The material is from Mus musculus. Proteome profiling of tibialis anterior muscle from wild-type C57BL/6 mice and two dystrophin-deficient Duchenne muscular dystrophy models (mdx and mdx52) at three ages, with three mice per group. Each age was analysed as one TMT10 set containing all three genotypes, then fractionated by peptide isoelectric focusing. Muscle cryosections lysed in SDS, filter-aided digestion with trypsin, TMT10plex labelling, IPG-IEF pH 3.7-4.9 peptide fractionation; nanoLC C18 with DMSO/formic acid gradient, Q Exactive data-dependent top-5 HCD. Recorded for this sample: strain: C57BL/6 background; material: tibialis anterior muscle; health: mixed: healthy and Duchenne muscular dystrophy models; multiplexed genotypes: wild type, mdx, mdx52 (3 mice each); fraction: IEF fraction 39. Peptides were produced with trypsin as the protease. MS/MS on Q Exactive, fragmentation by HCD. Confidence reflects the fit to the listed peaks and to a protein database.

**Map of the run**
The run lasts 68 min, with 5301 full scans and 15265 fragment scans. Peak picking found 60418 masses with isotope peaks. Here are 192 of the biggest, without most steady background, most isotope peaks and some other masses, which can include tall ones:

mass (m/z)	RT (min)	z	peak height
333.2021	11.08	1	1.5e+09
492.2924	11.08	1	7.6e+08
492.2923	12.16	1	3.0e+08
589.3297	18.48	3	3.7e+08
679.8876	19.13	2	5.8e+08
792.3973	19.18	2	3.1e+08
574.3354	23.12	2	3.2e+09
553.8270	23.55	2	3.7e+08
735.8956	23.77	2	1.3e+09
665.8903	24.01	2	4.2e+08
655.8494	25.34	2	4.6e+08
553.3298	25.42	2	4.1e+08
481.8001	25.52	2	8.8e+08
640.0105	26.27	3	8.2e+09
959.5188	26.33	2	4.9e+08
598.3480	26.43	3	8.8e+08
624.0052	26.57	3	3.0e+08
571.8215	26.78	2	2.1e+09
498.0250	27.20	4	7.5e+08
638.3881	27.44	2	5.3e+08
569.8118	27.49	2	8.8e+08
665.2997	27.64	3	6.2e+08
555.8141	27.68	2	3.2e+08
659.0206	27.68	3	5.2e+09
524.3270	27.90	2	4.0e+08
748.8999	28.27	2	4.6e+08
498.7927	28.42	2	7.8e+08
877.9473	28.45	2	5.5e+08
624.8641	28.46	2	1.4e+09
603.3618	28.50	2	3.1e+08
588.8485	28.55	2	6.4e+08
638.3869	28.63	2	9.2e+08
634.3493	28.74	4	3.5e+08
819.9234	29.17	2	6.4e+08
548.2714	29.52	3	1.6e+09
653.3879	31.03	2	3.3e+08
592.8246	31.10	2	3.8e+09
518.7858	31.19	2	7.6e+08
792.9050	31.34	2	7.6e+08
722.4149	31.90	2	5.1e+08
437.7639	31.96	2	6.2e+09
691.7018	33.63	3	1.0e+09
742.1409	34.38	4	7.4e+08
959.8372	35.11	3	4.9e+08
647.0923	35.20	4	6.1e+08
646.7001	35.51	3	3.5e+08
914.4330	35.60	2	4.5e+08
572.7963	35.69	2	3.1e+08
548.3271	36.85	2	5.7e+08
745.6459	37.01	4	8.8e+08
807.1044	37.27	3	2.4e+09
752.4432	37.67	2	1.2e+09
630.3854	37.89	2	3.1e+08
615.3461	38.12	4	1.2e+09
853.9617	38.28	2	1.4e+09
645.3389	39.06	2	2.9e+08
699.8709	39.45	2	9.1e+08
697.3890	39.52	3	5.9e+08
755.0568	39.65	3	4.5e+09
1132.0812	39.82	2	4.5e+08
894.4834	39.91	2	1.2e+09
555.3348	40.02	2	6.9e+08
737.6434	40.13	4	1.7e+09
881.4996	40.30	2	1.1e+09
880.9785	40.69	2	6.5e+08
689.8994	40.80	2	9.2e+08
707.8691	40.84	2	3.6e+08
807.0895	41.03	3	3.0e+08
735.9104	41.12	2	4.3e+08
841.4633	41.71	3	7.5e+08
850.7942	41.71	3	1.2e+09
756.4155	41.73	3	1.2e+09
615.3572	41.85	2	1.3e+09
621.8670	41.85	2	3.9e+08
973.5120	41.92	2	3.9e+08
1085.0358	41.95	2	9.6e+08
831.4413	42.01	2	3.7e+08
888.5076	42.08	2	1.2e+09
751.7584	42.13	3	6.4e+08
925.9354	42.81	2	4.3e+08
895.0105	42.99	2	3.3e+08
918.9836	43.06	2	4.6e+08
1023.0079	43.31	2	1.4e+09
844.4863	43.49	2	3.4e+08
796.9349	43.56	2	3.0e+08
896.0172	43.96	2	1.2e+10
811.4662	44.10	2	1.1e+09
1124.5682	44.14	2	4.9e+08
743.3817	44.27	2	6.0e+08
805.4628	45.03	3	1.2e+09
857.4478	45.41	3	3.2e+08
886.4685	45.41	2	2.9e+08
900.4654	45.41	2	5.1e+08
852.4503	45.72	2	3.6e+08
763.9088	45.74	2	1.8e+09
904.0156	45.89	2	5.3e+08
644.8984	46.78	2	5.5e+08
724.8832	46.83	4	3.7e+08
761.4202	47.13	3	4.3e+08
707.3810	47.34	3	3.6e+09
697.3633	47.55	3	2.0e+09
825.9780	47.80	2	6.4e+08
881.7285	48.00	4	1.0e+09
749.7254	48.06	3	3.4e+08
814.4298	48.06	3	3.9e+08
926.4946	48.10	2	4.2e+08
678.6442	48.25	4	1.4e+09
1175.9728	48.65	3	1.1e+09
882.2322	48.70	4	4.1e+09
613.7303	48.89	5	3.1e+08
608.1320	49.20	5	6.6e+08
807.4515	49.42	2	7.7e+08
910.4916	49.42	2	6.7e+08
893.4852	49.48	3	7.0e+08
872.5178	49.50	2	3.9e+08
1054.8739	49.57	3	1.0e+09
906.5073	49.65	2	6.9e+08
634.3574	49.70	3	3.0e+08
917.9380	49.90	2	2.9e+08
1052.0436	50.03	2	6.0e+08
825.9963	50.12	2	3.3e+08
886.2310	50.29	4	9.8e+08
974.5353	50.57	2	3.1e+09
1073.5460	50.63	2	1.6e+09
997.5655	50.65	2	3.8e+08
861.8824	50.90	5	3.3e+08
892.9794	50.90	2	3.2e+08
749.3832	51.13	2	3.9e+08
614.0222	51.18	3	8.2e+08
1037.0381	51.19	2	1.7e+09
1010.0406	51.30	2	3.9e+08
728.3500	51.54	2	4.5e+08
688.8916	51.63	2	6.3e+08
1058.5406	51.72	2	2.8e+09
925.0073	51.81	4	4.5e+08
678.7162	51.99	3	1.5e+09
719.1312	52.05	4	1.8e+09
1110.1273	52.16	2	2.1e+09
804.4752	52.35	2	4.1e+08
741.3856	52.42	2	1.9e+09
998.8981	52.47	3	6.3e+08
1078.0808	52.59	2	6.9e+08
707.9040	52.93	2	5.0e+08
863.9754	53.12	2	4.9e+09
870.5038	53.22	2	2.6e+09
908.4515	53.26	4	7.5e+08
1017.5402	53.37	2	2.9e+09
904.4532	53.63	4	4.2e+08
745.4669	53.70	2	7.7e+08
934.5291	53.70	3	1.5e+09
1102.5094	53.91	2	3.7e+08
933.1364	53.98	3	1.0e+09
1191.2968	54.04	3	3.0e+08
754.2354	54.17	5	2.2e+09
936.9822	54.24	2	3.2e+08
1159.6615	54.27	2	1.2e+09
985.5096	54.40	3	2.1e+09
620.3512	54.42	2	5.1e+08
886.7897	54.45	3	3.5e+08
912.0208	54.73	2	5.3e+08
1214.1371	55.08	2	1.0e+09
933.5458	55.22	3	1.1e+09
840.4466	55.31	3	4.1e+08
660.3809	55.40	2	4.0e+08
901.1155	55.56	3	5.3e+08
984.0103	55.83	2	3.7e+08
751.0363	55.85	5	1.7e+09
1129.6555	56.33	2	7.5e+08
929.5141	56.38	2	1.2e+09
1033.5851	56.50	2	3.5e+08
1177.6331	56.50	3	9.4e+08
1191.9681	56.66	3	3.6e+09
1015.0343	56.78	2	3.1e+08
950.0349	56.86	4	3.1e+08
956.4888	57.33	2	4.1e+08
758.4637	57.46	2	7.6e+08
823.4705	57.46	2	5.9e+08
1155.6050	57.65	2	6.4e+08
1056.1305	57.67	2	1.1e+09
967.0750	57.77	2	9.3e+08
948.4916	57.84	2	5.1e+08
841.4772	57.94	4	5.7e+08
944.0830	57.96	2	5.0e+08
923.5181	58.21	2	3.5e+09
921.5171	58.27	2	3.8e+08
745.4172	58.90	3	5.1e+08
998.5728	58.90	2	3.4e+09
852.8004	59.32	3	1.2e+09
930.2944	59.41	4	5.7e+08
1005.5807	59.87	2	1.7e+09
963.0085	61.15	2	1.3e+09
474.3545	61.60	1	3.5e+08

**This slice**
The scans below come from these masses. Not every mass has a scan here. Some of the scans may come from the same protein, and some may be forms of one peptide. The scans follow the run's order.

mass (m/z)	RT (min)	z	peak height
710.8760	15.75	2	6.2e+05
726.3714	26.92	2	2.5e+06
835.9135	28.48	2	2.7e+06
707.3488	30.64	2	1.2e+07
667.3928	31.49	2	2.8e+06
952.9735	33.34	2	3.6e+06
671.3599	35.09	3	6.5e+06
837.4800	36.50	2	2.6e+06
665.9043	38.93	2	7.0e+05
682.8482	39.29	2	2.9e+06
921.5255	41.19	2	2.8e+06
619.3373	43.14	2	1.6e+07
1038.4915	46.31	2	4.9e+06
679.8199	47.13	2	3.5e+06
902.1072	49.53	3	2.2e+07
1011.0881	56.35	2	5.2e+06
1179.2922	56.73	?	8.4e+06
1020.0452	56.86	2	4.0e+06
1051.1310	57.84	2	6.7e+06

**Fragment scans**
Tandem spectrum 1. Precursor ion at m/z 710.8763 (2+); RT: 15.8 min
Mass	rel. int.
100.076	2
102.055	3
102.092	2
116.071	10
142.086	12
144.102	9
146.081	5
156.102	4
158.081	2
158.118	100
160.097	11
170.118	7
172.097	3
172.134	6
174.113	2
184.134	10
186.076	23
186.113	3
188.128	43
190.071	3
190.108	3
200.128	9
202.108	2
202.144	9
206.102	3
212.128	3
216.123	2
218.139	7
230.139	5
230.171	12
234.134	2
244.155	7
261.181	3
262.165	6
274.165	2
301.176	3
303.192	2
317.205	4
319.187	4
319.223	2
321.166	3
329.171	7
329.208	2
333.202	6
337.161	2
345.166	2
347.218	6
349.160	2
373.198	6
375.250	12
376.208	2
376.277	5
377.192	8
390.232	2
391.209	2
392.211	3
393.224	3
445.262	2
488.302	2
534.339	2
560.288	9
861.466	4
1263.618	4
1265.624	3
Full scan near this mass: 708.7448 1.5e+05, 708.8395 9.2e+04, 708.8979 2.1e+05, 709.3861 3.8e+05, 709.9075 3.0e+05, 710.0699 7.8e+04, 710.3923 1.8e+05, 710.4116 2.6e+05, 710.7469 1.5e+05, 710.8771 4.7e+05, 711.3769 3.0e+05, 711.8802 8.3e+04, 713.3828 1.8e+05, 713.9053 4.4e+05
Peak assignments: 376.28 -> y1 | 861.47 -> y6 | 317.21 -> b1 | 445.26 -> b2 | 560.29 -> b3 | 102.06 -> immonium E | 230.17 -> cleaved tag
Sequence: (+229.16)-SQDGNNAEK(+229.16)
Match probability: 90%
Protein: SH3 and cysteine-rich domain-containing protein 3 (Stac3, Q8BZ71)

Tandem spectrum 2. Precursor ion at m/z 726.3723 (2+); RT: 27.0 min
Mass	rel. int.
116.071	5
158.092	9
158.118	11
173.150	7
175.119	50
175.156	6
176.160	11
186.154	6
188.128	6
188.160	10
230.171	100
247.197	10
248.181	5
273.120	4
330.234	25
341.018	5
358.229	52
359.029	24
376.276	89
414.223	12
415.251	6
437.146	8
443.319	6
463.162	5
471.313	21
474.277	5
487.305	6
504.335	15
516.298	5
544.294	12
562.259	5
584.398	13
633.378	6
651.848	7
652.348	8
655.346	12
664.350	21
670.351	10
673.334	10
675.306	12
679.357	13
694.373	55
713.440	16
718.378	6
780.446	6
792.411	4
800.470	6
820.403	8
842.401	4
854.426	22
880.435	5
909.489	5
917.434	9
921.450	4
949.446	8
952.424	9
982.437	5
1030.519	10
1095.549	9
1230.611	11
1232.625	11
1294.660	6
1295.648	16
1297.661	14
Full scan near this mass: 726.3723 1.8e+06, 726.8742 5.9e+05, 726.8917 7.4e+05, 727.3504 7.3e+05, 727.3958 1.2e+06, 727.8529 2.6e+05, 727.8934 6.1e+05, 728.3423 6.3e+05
Peak assignments: 175.12 -> y1 | 358.23 -> b1 | 471.31 -> b2 | 584.40 -> b3 | 713.44 -> b4 | 800.47 -> b5 | 158.09 -> y1-17 | 273.12 -> y2-17 | 675.31 -> y6-64 | 917.43 -> y8-64 | 1030.52 -> y9-64 | 330.23 -> a1 | 443.32 -> a2 | 694.37 -> parent-64^2 | 230.17 -> cleaved tag
Sequence: (+229.16)-QILESM(+15.99)QSDR
Match probability: 99%
Protein: Golgin subfamily A member 2 (Golga2, Q921M4)
Another precursor seems to contribute: (+229.16)-QGEEFEQK(+229.16), charge 2, m/z 726.89; its peaks: 376.28 -> y1 | 415.25 -> b2 | 504.34 -> y2 | 544.29 -> b3 | 633.38 -> y3 | 673.33 -> b4 | 780.45 -> y4 | 820.40 -> b5 | 909.49 -> y5 | 949.45 -> b6 | 1095.55 -> y7

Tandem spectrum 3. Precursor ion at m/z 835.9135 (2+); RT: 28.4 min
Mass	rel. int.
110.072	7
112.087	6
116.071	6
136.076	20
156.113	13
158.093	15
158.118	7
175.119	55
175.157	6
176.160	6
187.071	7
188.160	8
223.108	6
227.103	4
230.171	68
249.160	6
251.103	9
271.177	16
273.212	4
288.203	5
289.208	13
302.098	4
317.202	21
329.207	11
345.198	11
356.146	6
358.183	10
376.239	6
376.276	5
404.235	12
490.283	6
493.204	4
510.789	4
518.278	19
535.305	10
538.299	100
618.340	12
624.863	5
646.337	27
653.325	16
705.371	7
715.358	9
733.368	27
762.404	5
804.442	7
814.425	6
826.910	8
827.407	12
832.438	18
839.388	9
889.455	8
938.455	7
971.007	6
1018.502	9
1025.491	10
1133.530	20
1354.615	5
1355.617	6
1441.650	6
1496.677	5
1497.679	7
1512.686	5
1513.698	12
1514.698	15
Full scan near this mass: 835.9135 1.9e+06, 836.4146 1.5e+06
Peak assignments: 175.12 -> y1 | 288.20 -> y2 | 538.30 -> y4 | 653.33 -> y5 | 839.39 -> y7 | 938.46 -> y8 | 1025.49 -> y9 | 1354.62 -> y12 | 317.20 -> b1 | 404.24 -> b2 | 518.28 -> b3 | 646.34 -> b4 | 733.37 -> b5 | 832.44 -> b6 | 889.46 -> b7 | 1018.50 -> b8 | 1133.53 -> b9 | 158.09 -> y1-17 | 271.18 -> y2-17 | 715.36 -> b5-18 | 814.43 -> b6-18 | 289.21 -> a1 | 376.24 -> a2 | 490.28 -> a3 | 618.34 -> a4 | 705.37 -> a5 | 804.44 -> a6 | 826.91 -> parent-18^2 | 827.41 -> parent-17^2 | 187.07 -> int GE | 223.11 -> int SY-28 | 251.10 -> int SY | 302.10 -> int GED | 112.09 -> immonium R-17 | 136.08 -> immonium Y | 230.17 -> cleaved tag | 1355.62 -> y12+i
Sequence: (+229.16)-SSNQSVGEDSYLR
Match probability: 99%
Protein: SURP and G-patch domain-containing protein 2 (Sugp2, Q8CH09)

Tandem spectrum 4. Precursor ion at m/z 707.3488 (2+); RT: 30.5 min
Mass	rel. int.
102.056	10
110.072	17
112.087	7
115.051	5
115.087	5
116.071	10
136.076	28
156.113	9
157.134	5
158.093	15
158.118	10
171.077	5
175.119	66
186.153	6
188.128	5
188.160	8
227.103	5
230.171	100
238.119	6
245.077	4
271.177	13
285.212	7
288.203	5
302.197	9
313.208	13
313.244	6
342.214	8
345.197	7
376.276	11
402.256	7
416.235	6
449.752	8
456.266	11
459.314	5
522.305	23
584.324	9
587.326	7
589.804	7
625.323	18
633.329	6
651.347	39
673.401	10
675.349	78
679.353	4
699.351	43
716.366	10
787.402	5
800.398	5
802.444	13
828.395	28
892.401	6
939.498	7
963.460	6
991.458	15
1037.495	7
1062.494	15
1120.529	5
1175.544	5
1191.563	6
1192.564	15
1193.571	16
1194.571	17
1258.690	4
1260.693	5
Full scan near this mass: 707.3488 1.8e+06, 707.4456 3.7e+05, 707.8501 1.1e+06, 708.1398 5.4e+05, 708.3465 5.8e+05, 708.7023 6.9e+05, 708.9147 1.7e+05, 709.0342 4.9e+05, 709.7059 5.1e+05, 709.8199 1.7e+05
Peak assignments: 175.12 -> y1 | 288.20 -> y2 | 522.31 -> y4 | 651.35 -> y5 | 1037.50 -> y8 | 892.40 -> b5 | 158.09 -> y1-17 | 271.18 -> y2-17 | 342.21 -> y3-17 | 456.27 -> b2-64 | 584.32 -> b3-64 | 699.35 -> b4-64 | 828.40 -> b5-64 | 991.46 -> b6-64 | 1062.49 -> b7-64 | 675.35 -> parent-64^2 | 102.06 -> immonium E | 112.09 -> immonium R-17 | 136.08 -> immonium Y | 230.17 -> cleaved tag
Sequence: (+229.16)-M(+15.99)E(+14.02)QDEYALR
Match probability: 70%
Other possibilities: (+229.16)-M(+15.99)EQD(+14.02)EYALR, 15%; something else, 15%
Protein: Trifunctional enzyme subunit beta, mitochondrial (Hadhb, Q99JY0)

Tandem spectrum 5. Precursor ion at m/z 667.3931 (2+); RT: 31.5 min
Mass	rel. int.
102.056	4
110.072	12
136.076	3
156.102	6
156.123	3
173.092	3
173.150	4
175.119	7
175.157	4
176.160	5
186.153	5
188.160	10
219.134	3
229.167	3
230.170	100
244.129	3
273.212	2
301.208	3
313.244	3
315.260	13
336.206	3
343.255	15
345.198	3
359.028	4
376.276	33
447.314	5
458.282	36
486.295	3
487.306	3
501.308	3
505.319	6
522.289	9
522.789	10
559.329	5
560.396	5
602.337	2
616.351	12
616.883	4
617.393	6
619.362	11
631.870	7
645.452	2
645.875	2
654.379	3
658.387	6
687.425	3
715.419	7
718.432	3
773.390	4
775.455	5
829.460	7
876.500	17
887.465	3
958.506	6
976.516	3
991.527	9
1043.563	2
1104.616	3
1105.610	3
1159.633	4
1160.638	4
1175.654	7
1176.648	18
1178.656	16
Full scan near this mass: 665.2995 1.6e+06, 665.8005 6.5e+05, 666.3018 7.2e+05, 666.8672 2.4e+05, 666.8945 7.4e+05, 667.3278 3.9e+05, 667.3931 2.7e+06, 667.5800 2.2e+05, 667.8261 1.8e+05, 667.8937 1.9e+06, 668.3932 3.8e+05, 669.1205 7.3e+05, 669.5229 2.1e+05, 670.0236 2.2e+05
Peak assignments: 376.28 -> y1 | 505.32 -> y2 | 619.36 -> y3 | 718.43 -> y4 | 775.46 -> y5 | 876.50 -> y6 | 991.53 -> y7 | 343.26 -> b1 | 458.28 -> b2 | 559.33 -> b3 | 616.35 -> b4 | 715.42 -> b5 | 829.46 -> b6 | 958.51 -> b7 | 487.31 -> y2-18 | 602.34 -> y3-17 | 315.26 -> a1 | 687.43 -> a5 | 658.39 -> parent-18^2 | 102.06 -> immonium E | 230.17 -> cleaved tag
Sequence: (+229.16)-IDTGVNEK(+229.16)
Match probability: 99%
Protein: Pericentriolar material 1 protein (Pcm1, Q9R0L6)

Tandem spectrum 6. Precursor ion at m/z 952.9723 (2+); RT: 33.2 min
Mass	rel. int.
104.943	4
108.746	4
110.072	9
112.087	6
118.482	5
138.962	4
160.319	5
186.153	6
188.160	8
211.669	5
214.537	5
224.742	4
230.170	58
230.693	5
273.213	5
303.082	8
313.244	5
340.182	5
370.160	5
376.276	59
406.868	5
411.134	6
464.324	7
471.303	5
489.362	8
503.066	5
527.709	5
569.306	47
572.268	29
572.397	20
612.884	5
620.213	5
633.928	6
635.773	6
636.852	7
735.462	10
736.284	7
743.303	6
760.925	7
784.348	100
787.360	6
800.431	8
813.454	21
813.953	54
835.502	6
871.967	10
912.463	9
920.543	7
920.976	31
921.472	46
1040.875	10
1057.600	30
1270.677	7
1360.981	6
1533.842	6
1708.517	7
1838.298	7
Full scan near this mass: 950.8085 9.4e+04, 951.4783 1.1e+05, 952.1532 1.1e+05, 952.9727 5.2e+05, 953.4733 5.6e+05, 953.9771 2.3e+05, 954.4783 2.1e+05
Peak assignments: -
Sequence: unknown

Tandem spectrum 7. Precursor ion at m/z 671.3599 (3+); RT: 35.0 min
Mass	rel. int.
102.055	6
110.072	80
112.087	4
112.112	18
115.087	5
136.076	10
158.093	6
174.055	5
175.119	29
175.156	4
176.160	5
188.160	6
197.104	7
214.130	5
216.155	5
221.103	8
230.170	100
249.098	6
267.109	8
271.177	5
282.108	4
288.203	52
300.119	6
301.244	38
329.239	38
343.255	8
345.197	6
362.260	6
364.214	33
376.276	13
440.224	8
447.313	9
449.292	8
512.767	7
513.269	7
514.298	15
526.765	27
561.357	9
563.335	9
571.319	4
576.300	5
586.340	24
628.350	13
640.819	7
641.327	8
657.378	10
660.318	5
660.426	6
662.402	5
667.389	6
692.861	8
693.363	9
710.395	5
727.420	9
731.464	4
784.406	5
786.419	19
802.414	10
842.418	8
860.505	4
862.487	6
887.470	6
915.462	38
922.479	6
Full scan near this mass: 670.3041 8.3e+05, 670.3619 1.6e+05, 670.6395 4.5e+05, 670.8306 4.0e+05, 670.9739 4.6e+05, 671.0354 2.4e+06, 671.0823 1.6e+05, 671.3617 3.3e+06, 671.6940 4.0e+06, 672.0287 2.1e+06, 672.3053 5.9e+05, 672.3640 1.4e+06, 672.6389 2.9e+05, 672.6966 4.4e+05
Peak assignments: 175.12 -> y1 | 288.20 -> y2 | 514.30 -> y4 | 727.42 -> y6 | 364.21 -> y6^2 | 692.86 -> y13^2 | 842.42 -> y16^2 | 329.24 -> b1 | 628.35 -> b4 | 802.41 -> b6 | 158.09 -> y1-17 | 271.18 -> y2-17 | 710.40 -> y6-17 | 922.48 -> y8-17 | 784.41 -> b6-18 | 301.24 -> a1 | 282.11 -> int PSD-18 | 300.12 -> int PSD | 440.22 -> int GRPE | 102.06 -> immonium E | 112.09 -> immonium R-17 | 230.17 -> cleaved tag | 693.36 -> y13^2+i
Sequence: (+229.16)-VPSDSSLGTPDGRPELR
Match probability: 90%
Protein: Cdc42-interacting protein 4 (Trip10, Q8CJ53)

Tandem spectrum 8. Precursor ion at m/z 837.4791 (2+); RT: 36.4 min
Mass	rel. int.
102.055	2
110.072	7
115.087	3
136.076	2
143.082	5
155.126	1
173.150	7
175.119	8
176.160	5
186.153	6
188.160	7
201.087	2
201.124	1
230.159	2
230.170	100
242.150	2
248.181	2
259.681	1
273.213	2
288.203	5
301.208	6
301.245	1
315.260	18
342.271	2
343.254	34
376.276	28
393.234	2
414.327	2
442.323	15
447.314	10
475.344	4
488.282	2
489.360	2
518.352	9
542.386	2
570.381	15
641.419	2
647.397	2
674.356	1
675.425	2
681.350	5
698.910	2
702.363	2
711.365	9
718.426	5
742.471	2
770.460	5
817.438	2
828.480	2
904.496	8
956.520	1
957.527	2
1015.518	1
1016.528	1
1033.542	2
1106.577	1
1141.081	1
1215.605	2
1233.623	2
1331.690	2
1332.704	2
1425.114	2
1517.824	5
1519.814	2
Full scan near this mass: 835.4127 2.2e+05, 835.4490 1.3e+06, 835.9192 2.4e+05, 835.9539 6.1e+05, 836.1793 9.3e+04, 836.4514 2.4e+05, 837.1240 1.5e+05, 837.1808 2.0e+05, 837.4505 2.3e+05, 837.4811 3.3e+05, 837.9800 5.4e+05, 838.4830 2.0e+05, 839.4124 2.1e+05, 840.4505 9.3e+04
Peak assignments: 376.28 -> y1 | 447.31 -> y2 | 518.35 -> y3 | 647.40 -> y4 | 718.43 -> y5 | 904.50 -> y7 | 1033.54 -> y8 | 1331.69 -> y11 | 343.25 -> b1 | 442.32 -> b2 | 570.38 -> b3 | 641.42 -> b4 | 770.46 -> b5 | 956.52 -> b7 | 1015.52 -> y8-18 | 1215.61 -> y10-17 | 315.26 -> a1 | 414.33 -> a2 | 542.39 -> a3 | 742.47 -> a5 | 828.48 -> parent-18^2 | 115.09 -> int AA-28 | 143.08 -> int AA | 201.09 -> int AE | 102.06 -> immonium E | 230.17 -> cleaved tag | 1016.53 -> y8-18+i | 1332.70 -> y11+i
Sequence: (+229.16)-IVQAEGEAEAAK(+229.16)
Match probability: 99%
Protein: Prohibitin-2 (Phb2, O35129)

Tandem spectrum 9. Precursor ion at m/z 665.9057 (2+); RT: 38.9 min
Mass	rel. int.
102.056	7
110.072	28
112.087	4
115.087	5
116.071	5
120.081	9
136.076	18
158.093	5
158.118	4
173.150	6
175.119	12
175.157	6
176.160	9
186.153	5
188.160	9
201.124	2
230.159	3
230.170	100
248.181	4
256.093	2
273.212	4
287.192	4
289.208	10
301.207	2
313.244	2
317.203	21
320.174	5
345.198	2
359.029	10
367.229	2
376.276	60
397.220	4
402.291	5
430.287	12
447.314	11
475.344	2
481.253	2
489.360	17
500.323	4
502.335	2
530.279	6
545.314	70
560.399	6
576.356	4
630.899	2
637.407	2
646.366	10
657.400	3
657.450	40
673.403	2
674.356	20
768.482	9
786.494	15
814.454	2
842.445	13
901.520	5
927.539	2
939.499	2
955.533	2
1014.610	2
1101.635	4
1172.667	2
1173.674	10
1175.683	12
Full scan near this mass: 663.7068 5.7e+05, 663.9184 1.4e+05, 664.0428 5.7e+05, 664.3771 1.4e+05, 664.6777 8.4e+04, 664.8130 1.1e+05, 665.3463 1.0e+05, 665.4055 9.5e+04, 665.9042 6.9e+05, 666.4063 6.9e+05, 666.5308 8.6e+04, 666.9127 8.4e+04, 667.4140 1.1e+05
Peak assignments: 376.28 -> y1 | 489.36 -> y2 | 560.40 -> y3 | 657.45 -> y4 | 786.49 -> y5 | 901.52 -> y6 | 1014.61 -> y7 | 317.20 -> b1 | 430.29 -> b2 | 545.31 -> b3 | 674.36 -> b4 | 842.45 -> b6 | 955.53 -> b7 | 768.48 -> y5-18 | 289.21 -> a1 | 402.29 -> a2 | 646.37 -> a4 | 814.45 -> a6 | 927.54 -> a7 | 102.06 -> immonium E | 230.17 -> cleaved tag
Sequence: (+229.16)-SLDEPALK(+229.16)
Match probability: 99%
Protein: Mediator of RNA polymerase II transcription subunit 16 (Med16, Q6PGF3)

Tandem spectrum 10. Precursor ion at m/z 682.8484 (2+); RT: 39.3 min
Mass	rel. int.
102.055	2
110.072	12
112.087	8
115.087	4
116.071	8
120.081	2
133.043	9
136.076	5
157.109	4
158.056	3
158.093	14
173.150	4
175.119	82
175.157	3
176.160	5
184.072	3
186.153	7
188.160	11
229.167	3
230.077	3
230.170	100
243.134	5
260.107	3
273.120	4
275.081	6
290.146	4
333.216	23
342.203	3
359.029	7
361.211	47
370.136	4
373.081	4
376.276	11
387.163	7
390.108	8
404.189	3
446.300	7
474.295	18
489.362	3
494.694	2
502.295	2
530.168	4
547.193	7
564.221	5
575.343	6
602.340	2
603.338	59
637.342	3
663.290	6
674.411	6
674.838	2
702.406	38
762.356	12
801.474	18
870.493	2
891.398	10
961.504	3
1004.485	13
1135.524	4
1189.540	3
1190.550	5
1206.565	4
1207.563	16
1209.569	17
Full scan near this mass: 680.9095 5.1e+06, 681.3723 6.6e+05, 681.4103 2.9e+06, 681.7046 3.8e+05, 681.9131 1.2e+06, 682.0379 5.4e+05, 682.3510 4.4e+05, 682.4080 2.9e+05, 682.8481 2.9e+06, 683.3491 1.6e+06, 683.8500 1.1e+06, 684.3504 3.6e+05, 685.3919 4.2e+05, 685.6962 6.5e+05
Peak assignments: 175.12 -> y1 | 290.15 -> y2 | 404.19 -> y3 | 564.22 -> y4 | 663.29 -> y5 | 762.36 -> y6 | 891.40 -> y7 | 1004.49 -> y8 | 361.21 -> b1 | 474.30 -> b2 | 603.34 -> b3 | 702.41 -> b4 | 801.47 -> b5 | 961.50 -> b6 | 157.11 -> y1-18 | 158.09 -> y1-17 | 273.12 -> y2-17 | 387.16 -> y3-17 | 547.19 -> y4-17 | 333.22 -> a1 | 446.30 -> a2 | 575.34 -> a3 | 674.41 -> a4 | 230.08 -> int ND | 243.13 -> int IE | 260.11 -> int VC(+57.02) | 275.08 -> int C(+57.02)N | 342.20 -> int IEV | 390.11 -> int C(+57.02)ND | 102.06 -> immonium E | 112.09 -> immonium R-17 | 133.04 -> immonium C(cam) | 230.17 -> cleaved tag
Sequence: (+229.16)-MIEVVC(+57.02)NDR
Match probability: 99%
Protein: Ubiquitin-like protein 5 (Ubl5, Q9EPV8)

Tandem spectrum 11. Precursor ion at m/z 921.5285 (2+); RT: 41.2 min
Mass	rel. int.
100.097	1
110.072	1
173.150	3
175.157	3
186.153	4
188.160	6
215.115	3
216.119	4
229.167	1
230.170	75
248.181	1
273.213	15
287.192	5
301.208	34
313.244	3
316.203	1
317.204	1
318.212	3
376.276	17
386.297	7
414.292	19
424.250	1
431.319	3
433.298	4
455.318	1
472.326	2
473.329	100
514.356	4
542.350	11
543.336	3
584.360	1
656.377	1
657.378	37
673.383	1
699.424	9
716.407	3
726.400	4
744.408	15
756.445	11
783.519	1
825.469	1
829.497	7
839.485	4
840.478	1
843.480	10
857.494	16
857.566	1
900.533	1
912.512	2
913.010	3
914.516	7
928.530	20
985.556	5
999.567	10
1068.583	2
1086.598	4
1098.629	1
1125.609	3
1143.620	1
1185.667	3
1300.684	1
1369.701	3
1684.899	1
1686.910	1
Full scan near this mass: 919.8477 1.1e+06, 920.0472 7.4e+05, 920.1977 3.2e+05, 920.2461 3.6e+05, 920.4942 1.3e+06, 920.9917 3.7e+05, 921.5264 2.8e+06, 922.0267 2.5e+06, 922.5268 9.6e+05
Peak assignments: 376.28 -> y1 | 473.33 -> y2 | 699.42 -> y4 | 756.45 -> y5 | 843.48 -> y6 | 914.52 -> y7 | 985.56 -> y8 | 1098.63 -> y9 | 1185.67 -> y10 | 1300.68 -> y11 | 301.21 -> b1 | 414.29 -> b2 | 542.35 -> b3 | 657.38 -> b4 | 744.41 -> b5 | 857.49 -> b6 | 928.53 -> b7 | 999.57 -> b8 | 1086.60 -> b9 | 1143.62 -> b10 | 455.32 -> y2-18 | 584.36 -> y3-18 | 825.47 -> y6-18 | 726.40 -> b5-18 | 839.49 -> b6-18 | 1068.58 -> b9-18 | 1125.61 -> b10-18 | 273.21 -> a1 | 386.30 -> a2 | 514.36 -> a3 | 829.50 -> a6 | 900.53 -> a7 | 912.51 -> parent-18^2 | 913.01 -> parent-17^2 | 230.17 -> cleaved tag
Sequence: (+229.16)-ALQDSLAASGPEPK(+229.16)
Match probability: 99%
Protein: Microtubule-associated serine/threonine-protein kinase 4 (Mast4, Q811L6)

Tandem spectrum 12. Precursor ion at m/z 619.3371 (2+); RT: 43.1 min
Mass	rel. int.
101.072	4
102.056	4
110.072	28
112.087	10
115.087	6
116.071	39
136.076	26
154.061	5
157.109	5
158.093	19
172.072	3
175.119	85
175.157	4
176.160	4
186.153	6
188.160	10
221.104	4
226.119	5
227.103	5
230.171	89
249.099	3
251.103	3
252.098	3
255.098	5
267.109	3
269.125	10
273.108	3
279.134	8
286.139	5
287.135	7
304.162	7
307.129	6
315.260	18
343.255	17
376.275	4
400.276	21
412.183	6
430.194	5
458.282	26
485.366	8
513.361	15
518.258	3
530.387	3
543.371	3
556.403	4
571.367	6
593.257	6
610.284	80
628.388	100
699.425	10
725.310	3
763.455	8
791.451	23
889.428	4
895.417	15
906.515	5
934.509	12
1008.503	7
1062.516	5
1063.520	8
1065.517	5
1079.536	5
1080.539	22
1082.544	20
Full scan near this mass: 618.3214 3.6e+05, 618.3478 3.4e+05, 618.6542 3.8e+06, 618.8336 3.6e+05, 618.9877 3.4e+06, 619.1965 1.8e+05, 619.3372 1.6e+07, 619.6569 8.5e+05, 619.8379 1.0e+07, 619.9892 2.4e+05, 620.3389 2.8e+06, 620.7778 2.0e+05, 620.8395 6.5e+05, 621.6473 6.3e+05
Peak assignments: 175.12 -> y1 | 304.16 -> y2 | 610.28 -> y4 | 725.31 -> y5 | 895.42 -> y7 | 343.26 -> b1 | 400.28 -> b2 | 513.36 -> b3 | 628.39 -> b4 | 791.45 -> b5 | 934.51 -> b6 | 157.11 -> y1-18 | 158.09 -> y1-17 | 287.14 -> y2-17 | 430.19 -> y3-17 | 593.26 -> y4-17 | 315.26 -> a1 | 485.37 -> a3 | 763.46 -> a5 | 906.52 -> a6 | 255.10 -> int E(+14.02)E-18 | 273.11 -> int E(+14.02)E | 279.13 -> int YE(+14.02)-28 | 286.14 -> int GLD | 307.13 -> int YE(+14.02) | 102.06 -> immonium E | 112.09 -> immonium R-17 | 136.08 -> immonium Y | 230.17 -> cleaved tag
Sequence: (+229.16)-LGLDYE(+14.02)ER
Match probability: 90%
Protein: Prohibitin-2 (Phb2, O35129)

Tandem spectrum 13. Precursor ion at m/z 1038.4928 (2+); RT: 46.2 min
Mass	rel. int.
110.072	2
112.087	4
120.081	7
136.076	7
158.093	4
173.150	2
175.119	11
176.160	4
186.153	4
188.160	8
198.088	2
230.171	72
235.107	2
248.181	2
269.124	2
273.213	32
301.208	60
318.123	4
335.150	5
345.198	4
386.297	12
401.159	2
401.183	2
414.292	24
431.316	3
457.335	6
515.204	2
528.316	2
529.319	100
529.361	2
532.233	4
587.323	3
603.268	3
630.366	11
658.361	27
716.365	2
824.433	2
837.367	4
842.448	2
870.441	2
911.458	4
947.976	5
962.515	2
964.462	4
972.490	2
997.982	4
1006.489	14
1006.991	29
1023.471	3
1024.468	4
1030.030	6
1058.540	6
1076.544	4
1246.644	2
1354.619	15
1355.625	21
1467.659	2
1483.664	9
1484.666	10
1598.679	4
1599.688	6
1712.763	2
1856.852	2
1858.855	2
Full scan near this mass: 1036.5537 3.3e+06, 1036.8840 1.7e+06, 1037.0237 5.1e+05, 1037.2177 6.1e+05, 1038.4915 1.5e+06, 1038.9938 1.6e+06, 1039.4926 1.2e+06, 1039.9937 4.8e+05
Peak assignments: 175.12 -> y1 | 335.15 -> y2 | 301.21 -> b1 | 414.29 -> b2 | 529.32 -> b3 | 658.36 -> b4 | 842.45 -> b6 | 1076.54 -> b8 | 1246.64 -> b10 | 158.09 -> y1-17 | 318.12 -> y2-17 | 532.23 -> y4-64 | 603.27 -> y5-64 | 837.37 -> y7-64 | 1023.47 -> y9-64 | 1354.62 -> y12-64 | 1483.66 -> y13-64 | 824.43 -> b6-18 | 1058.54 -> b8-18 | 273.21 -> a1 | 386.30 -> a2 | 630.37 -> a4 | 1006.49 -> parent-64^2 | 235.11 -> int SF | 112.09 -> immonium R-17 | 120.08 -> immonium F | 136.08 -> immonium Y | 230.17 -> cleaved tag | 1006.99 -> parent-64^2+i | 1024.47 -> y9-64+i | 1355.63 -> y12-64+i | 1484.67 -> y13-64+i
Sequence: (+229.16)-AIDEPSFSVAYANM(+15.99)C(+57.02)R
Match probability: 99%
Protein: Eukaryotic translation initiation factor 4 gamma 3 (Eif4g3, Q80XI3)

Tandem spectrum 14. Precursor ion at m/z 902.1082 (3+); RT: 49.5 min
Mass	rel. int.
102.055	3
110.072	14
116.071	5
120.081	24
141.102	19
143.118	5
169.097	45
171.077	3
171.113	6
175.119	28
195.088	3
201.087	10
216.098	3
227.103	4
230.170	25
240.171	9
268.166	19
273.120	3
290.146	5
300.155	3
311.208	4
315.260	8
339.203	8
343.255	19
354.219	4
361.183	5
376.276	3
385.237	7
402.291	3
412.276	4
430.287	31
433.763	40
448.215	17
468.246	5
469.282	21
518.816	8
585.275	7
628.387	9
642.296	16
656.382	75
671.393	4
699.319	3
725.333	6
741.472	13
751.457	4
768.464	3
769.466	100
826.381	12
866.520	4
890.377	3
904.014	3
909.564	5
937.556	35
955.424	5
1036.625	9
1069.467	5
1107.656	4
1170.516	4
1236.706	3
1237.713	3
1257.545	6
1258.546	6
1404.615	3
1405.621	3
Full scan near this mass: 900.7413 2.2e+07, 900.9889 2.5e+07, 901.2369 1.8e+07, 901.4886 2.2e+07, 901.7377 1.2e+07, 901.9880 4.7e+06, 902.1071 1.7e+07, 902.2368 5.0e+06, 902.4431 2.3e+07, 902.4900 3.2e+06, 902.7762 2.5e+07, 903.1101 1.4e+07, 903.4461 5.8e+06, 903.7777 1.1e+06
Peak assignments: 175.12 -> y1 | 290.15 -> y2 | 361.18 -> y3 | 448.22 -> y4 | 585.28 -> y5 | 642.30 -> y6 | 890.38 -> y8 | 343.26 -> b1 | 430.29 -> b2 | 656.38 -> b4 | 769.47 -> b5 | 866.52 -> b6 | 937.56 -> b7 | 1036.63 -> b8 | 1107.66 -> b9 | 1236.71 -> b10 | 273.12 -> y2-17 | 216.10 -> y4-17^2 | 725.33 -> y7-64 | 826.38 -> y8-64 | 955.42 -> y9-64 | 1069.47 -> y10-64 | 1170.52 -> y11-64 | 1257.55 -> y12-64 | 1404.62 -> y13-64 | 412.28 -> b2-18 | 751.46 -> b5-18 | 315.26 -> a1 | 402.29 -> a2 | 628.39 -> a4 | 741.47 -> a5 | 909.56 -> a7 | 141.10 -> int PA-28 | 143.12 -> int AV-28 | 169.10 -> int PA | 171.11 -> int AV | 195.09 -> int GH | 201.09 -> int AE | 227.10 -> int PE | 268.17 -> int PAV | 300.16 -> int VAE | 339.20 -> int PAVA | 468.25 -> int PAVAE | 102.06 -> immonium E | 110.07 -> immonium H | 120.08 -> immonium F | 230.17 -> cleaved tag | 1237.71 -> b10+i | 1258.55 -> y12-64+i | 1405.62 -> y13-64+i
Sequence: (+229.16)-LSPELPAVAEFSTNETM(+15.99)GHSADR
Match probability: 99%
Protein: Trifunctional enzyme subunit beta, mitochondrial (Hadhb, Q99JY0)

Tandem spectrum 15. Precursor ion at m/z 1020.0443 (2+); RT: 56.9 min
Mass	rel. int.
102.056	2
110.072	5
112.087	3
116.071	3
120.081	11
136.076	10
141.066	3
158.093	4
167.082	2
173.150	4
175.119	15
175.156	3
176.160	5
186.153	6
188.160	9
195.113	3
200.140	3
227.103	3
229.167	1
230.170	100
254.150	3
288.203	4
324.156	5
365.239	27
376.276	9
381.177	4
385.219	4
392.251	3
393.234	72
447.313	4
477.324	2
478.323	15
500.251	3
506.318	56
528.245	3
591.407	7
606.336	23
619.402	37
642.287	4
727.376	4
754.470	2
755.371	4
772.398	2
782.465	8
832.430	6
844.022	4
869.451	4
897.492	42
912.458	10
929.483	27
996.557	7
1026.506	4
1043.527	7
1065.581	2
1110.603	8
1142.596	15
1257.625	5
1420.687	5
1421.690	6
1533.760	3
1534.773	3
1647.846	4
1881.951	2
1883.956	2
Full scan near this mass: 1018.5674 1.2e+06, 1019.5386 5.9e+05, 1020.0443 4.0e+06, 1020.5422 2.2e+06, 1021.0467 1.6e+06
Peak assignments: 175.12 -> y1 | 288.20 -> y2 | 606.34 -> y5 | 832.43 -> y7 | 929.48 -> y8 | 1043.53 -> y9 | 1142.60 -> y10 | 1257.63 -> y11 | 1420.69 -> y12 | 1533.76 -> y13 | 393.23 -> b1 | 506.32 -> b2 | 619.40 -> b3 | 782.47 -> b4 | 897.49 -> b5 | 996.56 -> b6 | 1110.60 -> b7 | 158.09 -> y1-17 | 385.22 -> y3-17 | 912.46 -> y8-17 | 1026.51 -> y9-17 | 365.24 -> a1 | 478.32 -> a2 | 591.41 -> a3 | 754.47 -> a4 | 195.11 -> int PP | 227.10 -> int PE | 324.16 -> int PPE | 381.18 -> int PPEG | 528.25 -> int PPEGF | 642.29 -> int PPEGFN | 102.06 -> immonium E | 112.09 -> immonium R-17 | 120.08 -> immonium F | 136.08 -> immonium Y | 230.17 -> cleaved tag | 1421.69 -> y12+i | 1534.77 -> y13+i
Sequence: (+229.16)-YLLYDVNPPEGFNLR
Match probability: 99%
Protein: GDP-fucose protein O-fucosyltransferase 2 (Pofut2, Q8VHI3)

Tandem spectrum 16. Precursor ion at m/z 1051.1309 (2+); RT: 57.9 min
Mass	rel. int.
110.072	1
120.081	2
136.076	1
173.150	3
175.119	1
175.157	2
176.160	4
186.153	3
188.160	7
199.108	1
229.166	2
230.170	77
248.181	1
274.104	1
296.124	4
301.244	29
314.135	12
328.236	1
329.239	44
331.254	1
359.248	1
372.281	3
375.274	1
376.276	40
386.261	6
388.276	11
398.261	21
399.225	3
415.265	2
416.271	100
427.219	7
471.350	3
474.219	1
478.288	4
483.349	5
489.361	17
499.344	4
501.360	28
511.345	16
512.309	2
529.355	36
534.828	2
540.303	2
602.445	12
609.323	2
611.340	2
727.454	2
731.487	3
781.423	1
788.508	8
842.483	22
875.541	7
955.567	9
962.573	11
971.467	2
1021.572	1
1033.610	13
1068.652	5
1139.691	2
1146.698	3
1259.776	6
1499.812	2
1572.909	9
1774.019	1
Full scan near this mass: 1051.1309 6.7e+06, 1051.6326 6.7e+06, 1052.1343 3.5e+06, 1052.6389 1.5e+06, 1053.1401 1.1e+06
Peak assignments: 376.28 -> y1 | 489.36 -> y2 | 602.45 -> y3 | 731.49 -> y4 | 788.51 -> y5 | 875.54 -> y6 | 962.57 -> y7 | 1033.61 -> y8 | 1146.70 -> y9 | 1259.78 -> y10 | 1572.91 -> y13 | 329.24 -> b1 | 416.27 -> b2 | 529.36 -> b3 | 727.45 -> b5 | 842.48 -> b6 | 955.57 -> b7 | 1068.65 -> b8 | 1139.69 -> b9 | 1499.81 -> b13 | 359.25 -> y1-17 | 471.35 -> y2-18 | 398.26 -> b2-18 | 511.35 -> b3-18 | 301.24 -> a1 | 388.28 -> a2 | 501.36 -> a3 | 199.11 -> int PT | 274.10 -> int SGE | 296.12 -> int PTD-18 | 314.14 -> int PTD | 399.23 -> int SIPT | 427.22 -> int IPTD | 540.30 -> int PTDLI | 611.34 -> int PTDLIA | 230.17 -> cleaved tag
Sequence: (+229.16)-VSIPTDLIASSGEIIK(+229.16)
Match probability: 99%
Protein: Dystroglycan 1 (Dag1, Q62165)

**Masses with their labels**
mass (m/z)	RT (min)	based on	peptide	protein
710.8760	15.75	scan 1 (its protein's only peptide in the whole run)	(+229.16)-SQDGNNAEK(+229.16)	Stac3 (rests on one peptide)
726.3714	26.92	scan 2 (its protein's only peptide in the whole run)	(+229.16)-QILESM(+15.99)QSDR	Golga2 (rests on one peptide)
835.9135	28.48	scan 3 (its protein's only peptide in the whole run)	(+229.16)-SSNQSVGEDSYLR	Sugp2 (rests on one peptide)
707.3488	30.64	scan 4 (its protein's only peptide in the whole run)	(+229.16)-M(+15.99)E(+14.02)QDEYALR (site uncertain)	Hadhb (rests on one peptide)
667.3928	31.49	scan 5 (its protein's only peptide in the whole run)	(+229.16)-IDTGVNEK(+229.16)	Pcm1 (rests on one peptide)
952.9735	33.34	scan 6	unknown	-
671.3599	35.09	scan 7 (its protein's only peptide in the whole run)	(+229.16)-VPSDSSLGTPDGRPELR	Trip10 (rests on one peptide)
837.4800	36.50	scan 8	(+229.16)-IVQAEGEAEAAK(+229.16)	Phb2
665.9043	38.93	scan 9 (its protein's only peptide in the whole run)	(+229.16)-SLDEPALK(+229.16)	Med16 (rests on one peptide)
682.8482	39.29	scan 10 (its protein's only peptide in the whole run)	(+229.16)-MIEVVC(+57.02)NDR	Ubl5 (rests on one peptide)
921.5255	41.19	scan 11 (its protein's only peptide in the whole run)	(+229.16)-ALQDSLAASGPEPK(+229.16)	Mast4 (rests on one peptide)
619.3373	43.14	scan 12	(+229.16)-LGLDYE(+14.02)ER	Phb2
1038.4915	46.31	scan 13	(+229.16)-AIDEPSFSVAYANM(+15.99)C(+57.02)R	Eif4g3
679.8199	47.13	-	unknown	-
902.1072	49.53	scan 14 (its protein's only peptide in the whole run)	(+229.16)-LSPELPAVAEFSTNETM(+15.99)GHSADR	Hadhb (rests on one peptide)
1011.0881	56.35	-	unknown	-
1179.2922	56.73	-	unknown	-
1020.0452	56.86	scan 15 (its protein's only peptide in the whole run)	(+229.16)-YLLYDVNPPEGFNLR	Pofut2 (rests on one peptide)
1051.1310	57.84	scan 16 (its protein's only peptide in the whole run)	(+229.16)-VSIPTDLIASSGEIIK(+229.16)	Dag1 (rests on one peptide)

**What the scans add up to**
- Scans 4 and 14: 2 peptides of Trifunctional enzyme subunit beta, mitochondrial (Hadhb, Q99JY0). These scans cover residues 208-230 and 240-248 of its 475 residues.
- Scans 8 and 12: 2 peptides of Prohibitin-2 (Phb2, O35129). These scans cover residues 124-131 and 225-236 of its 299 residues.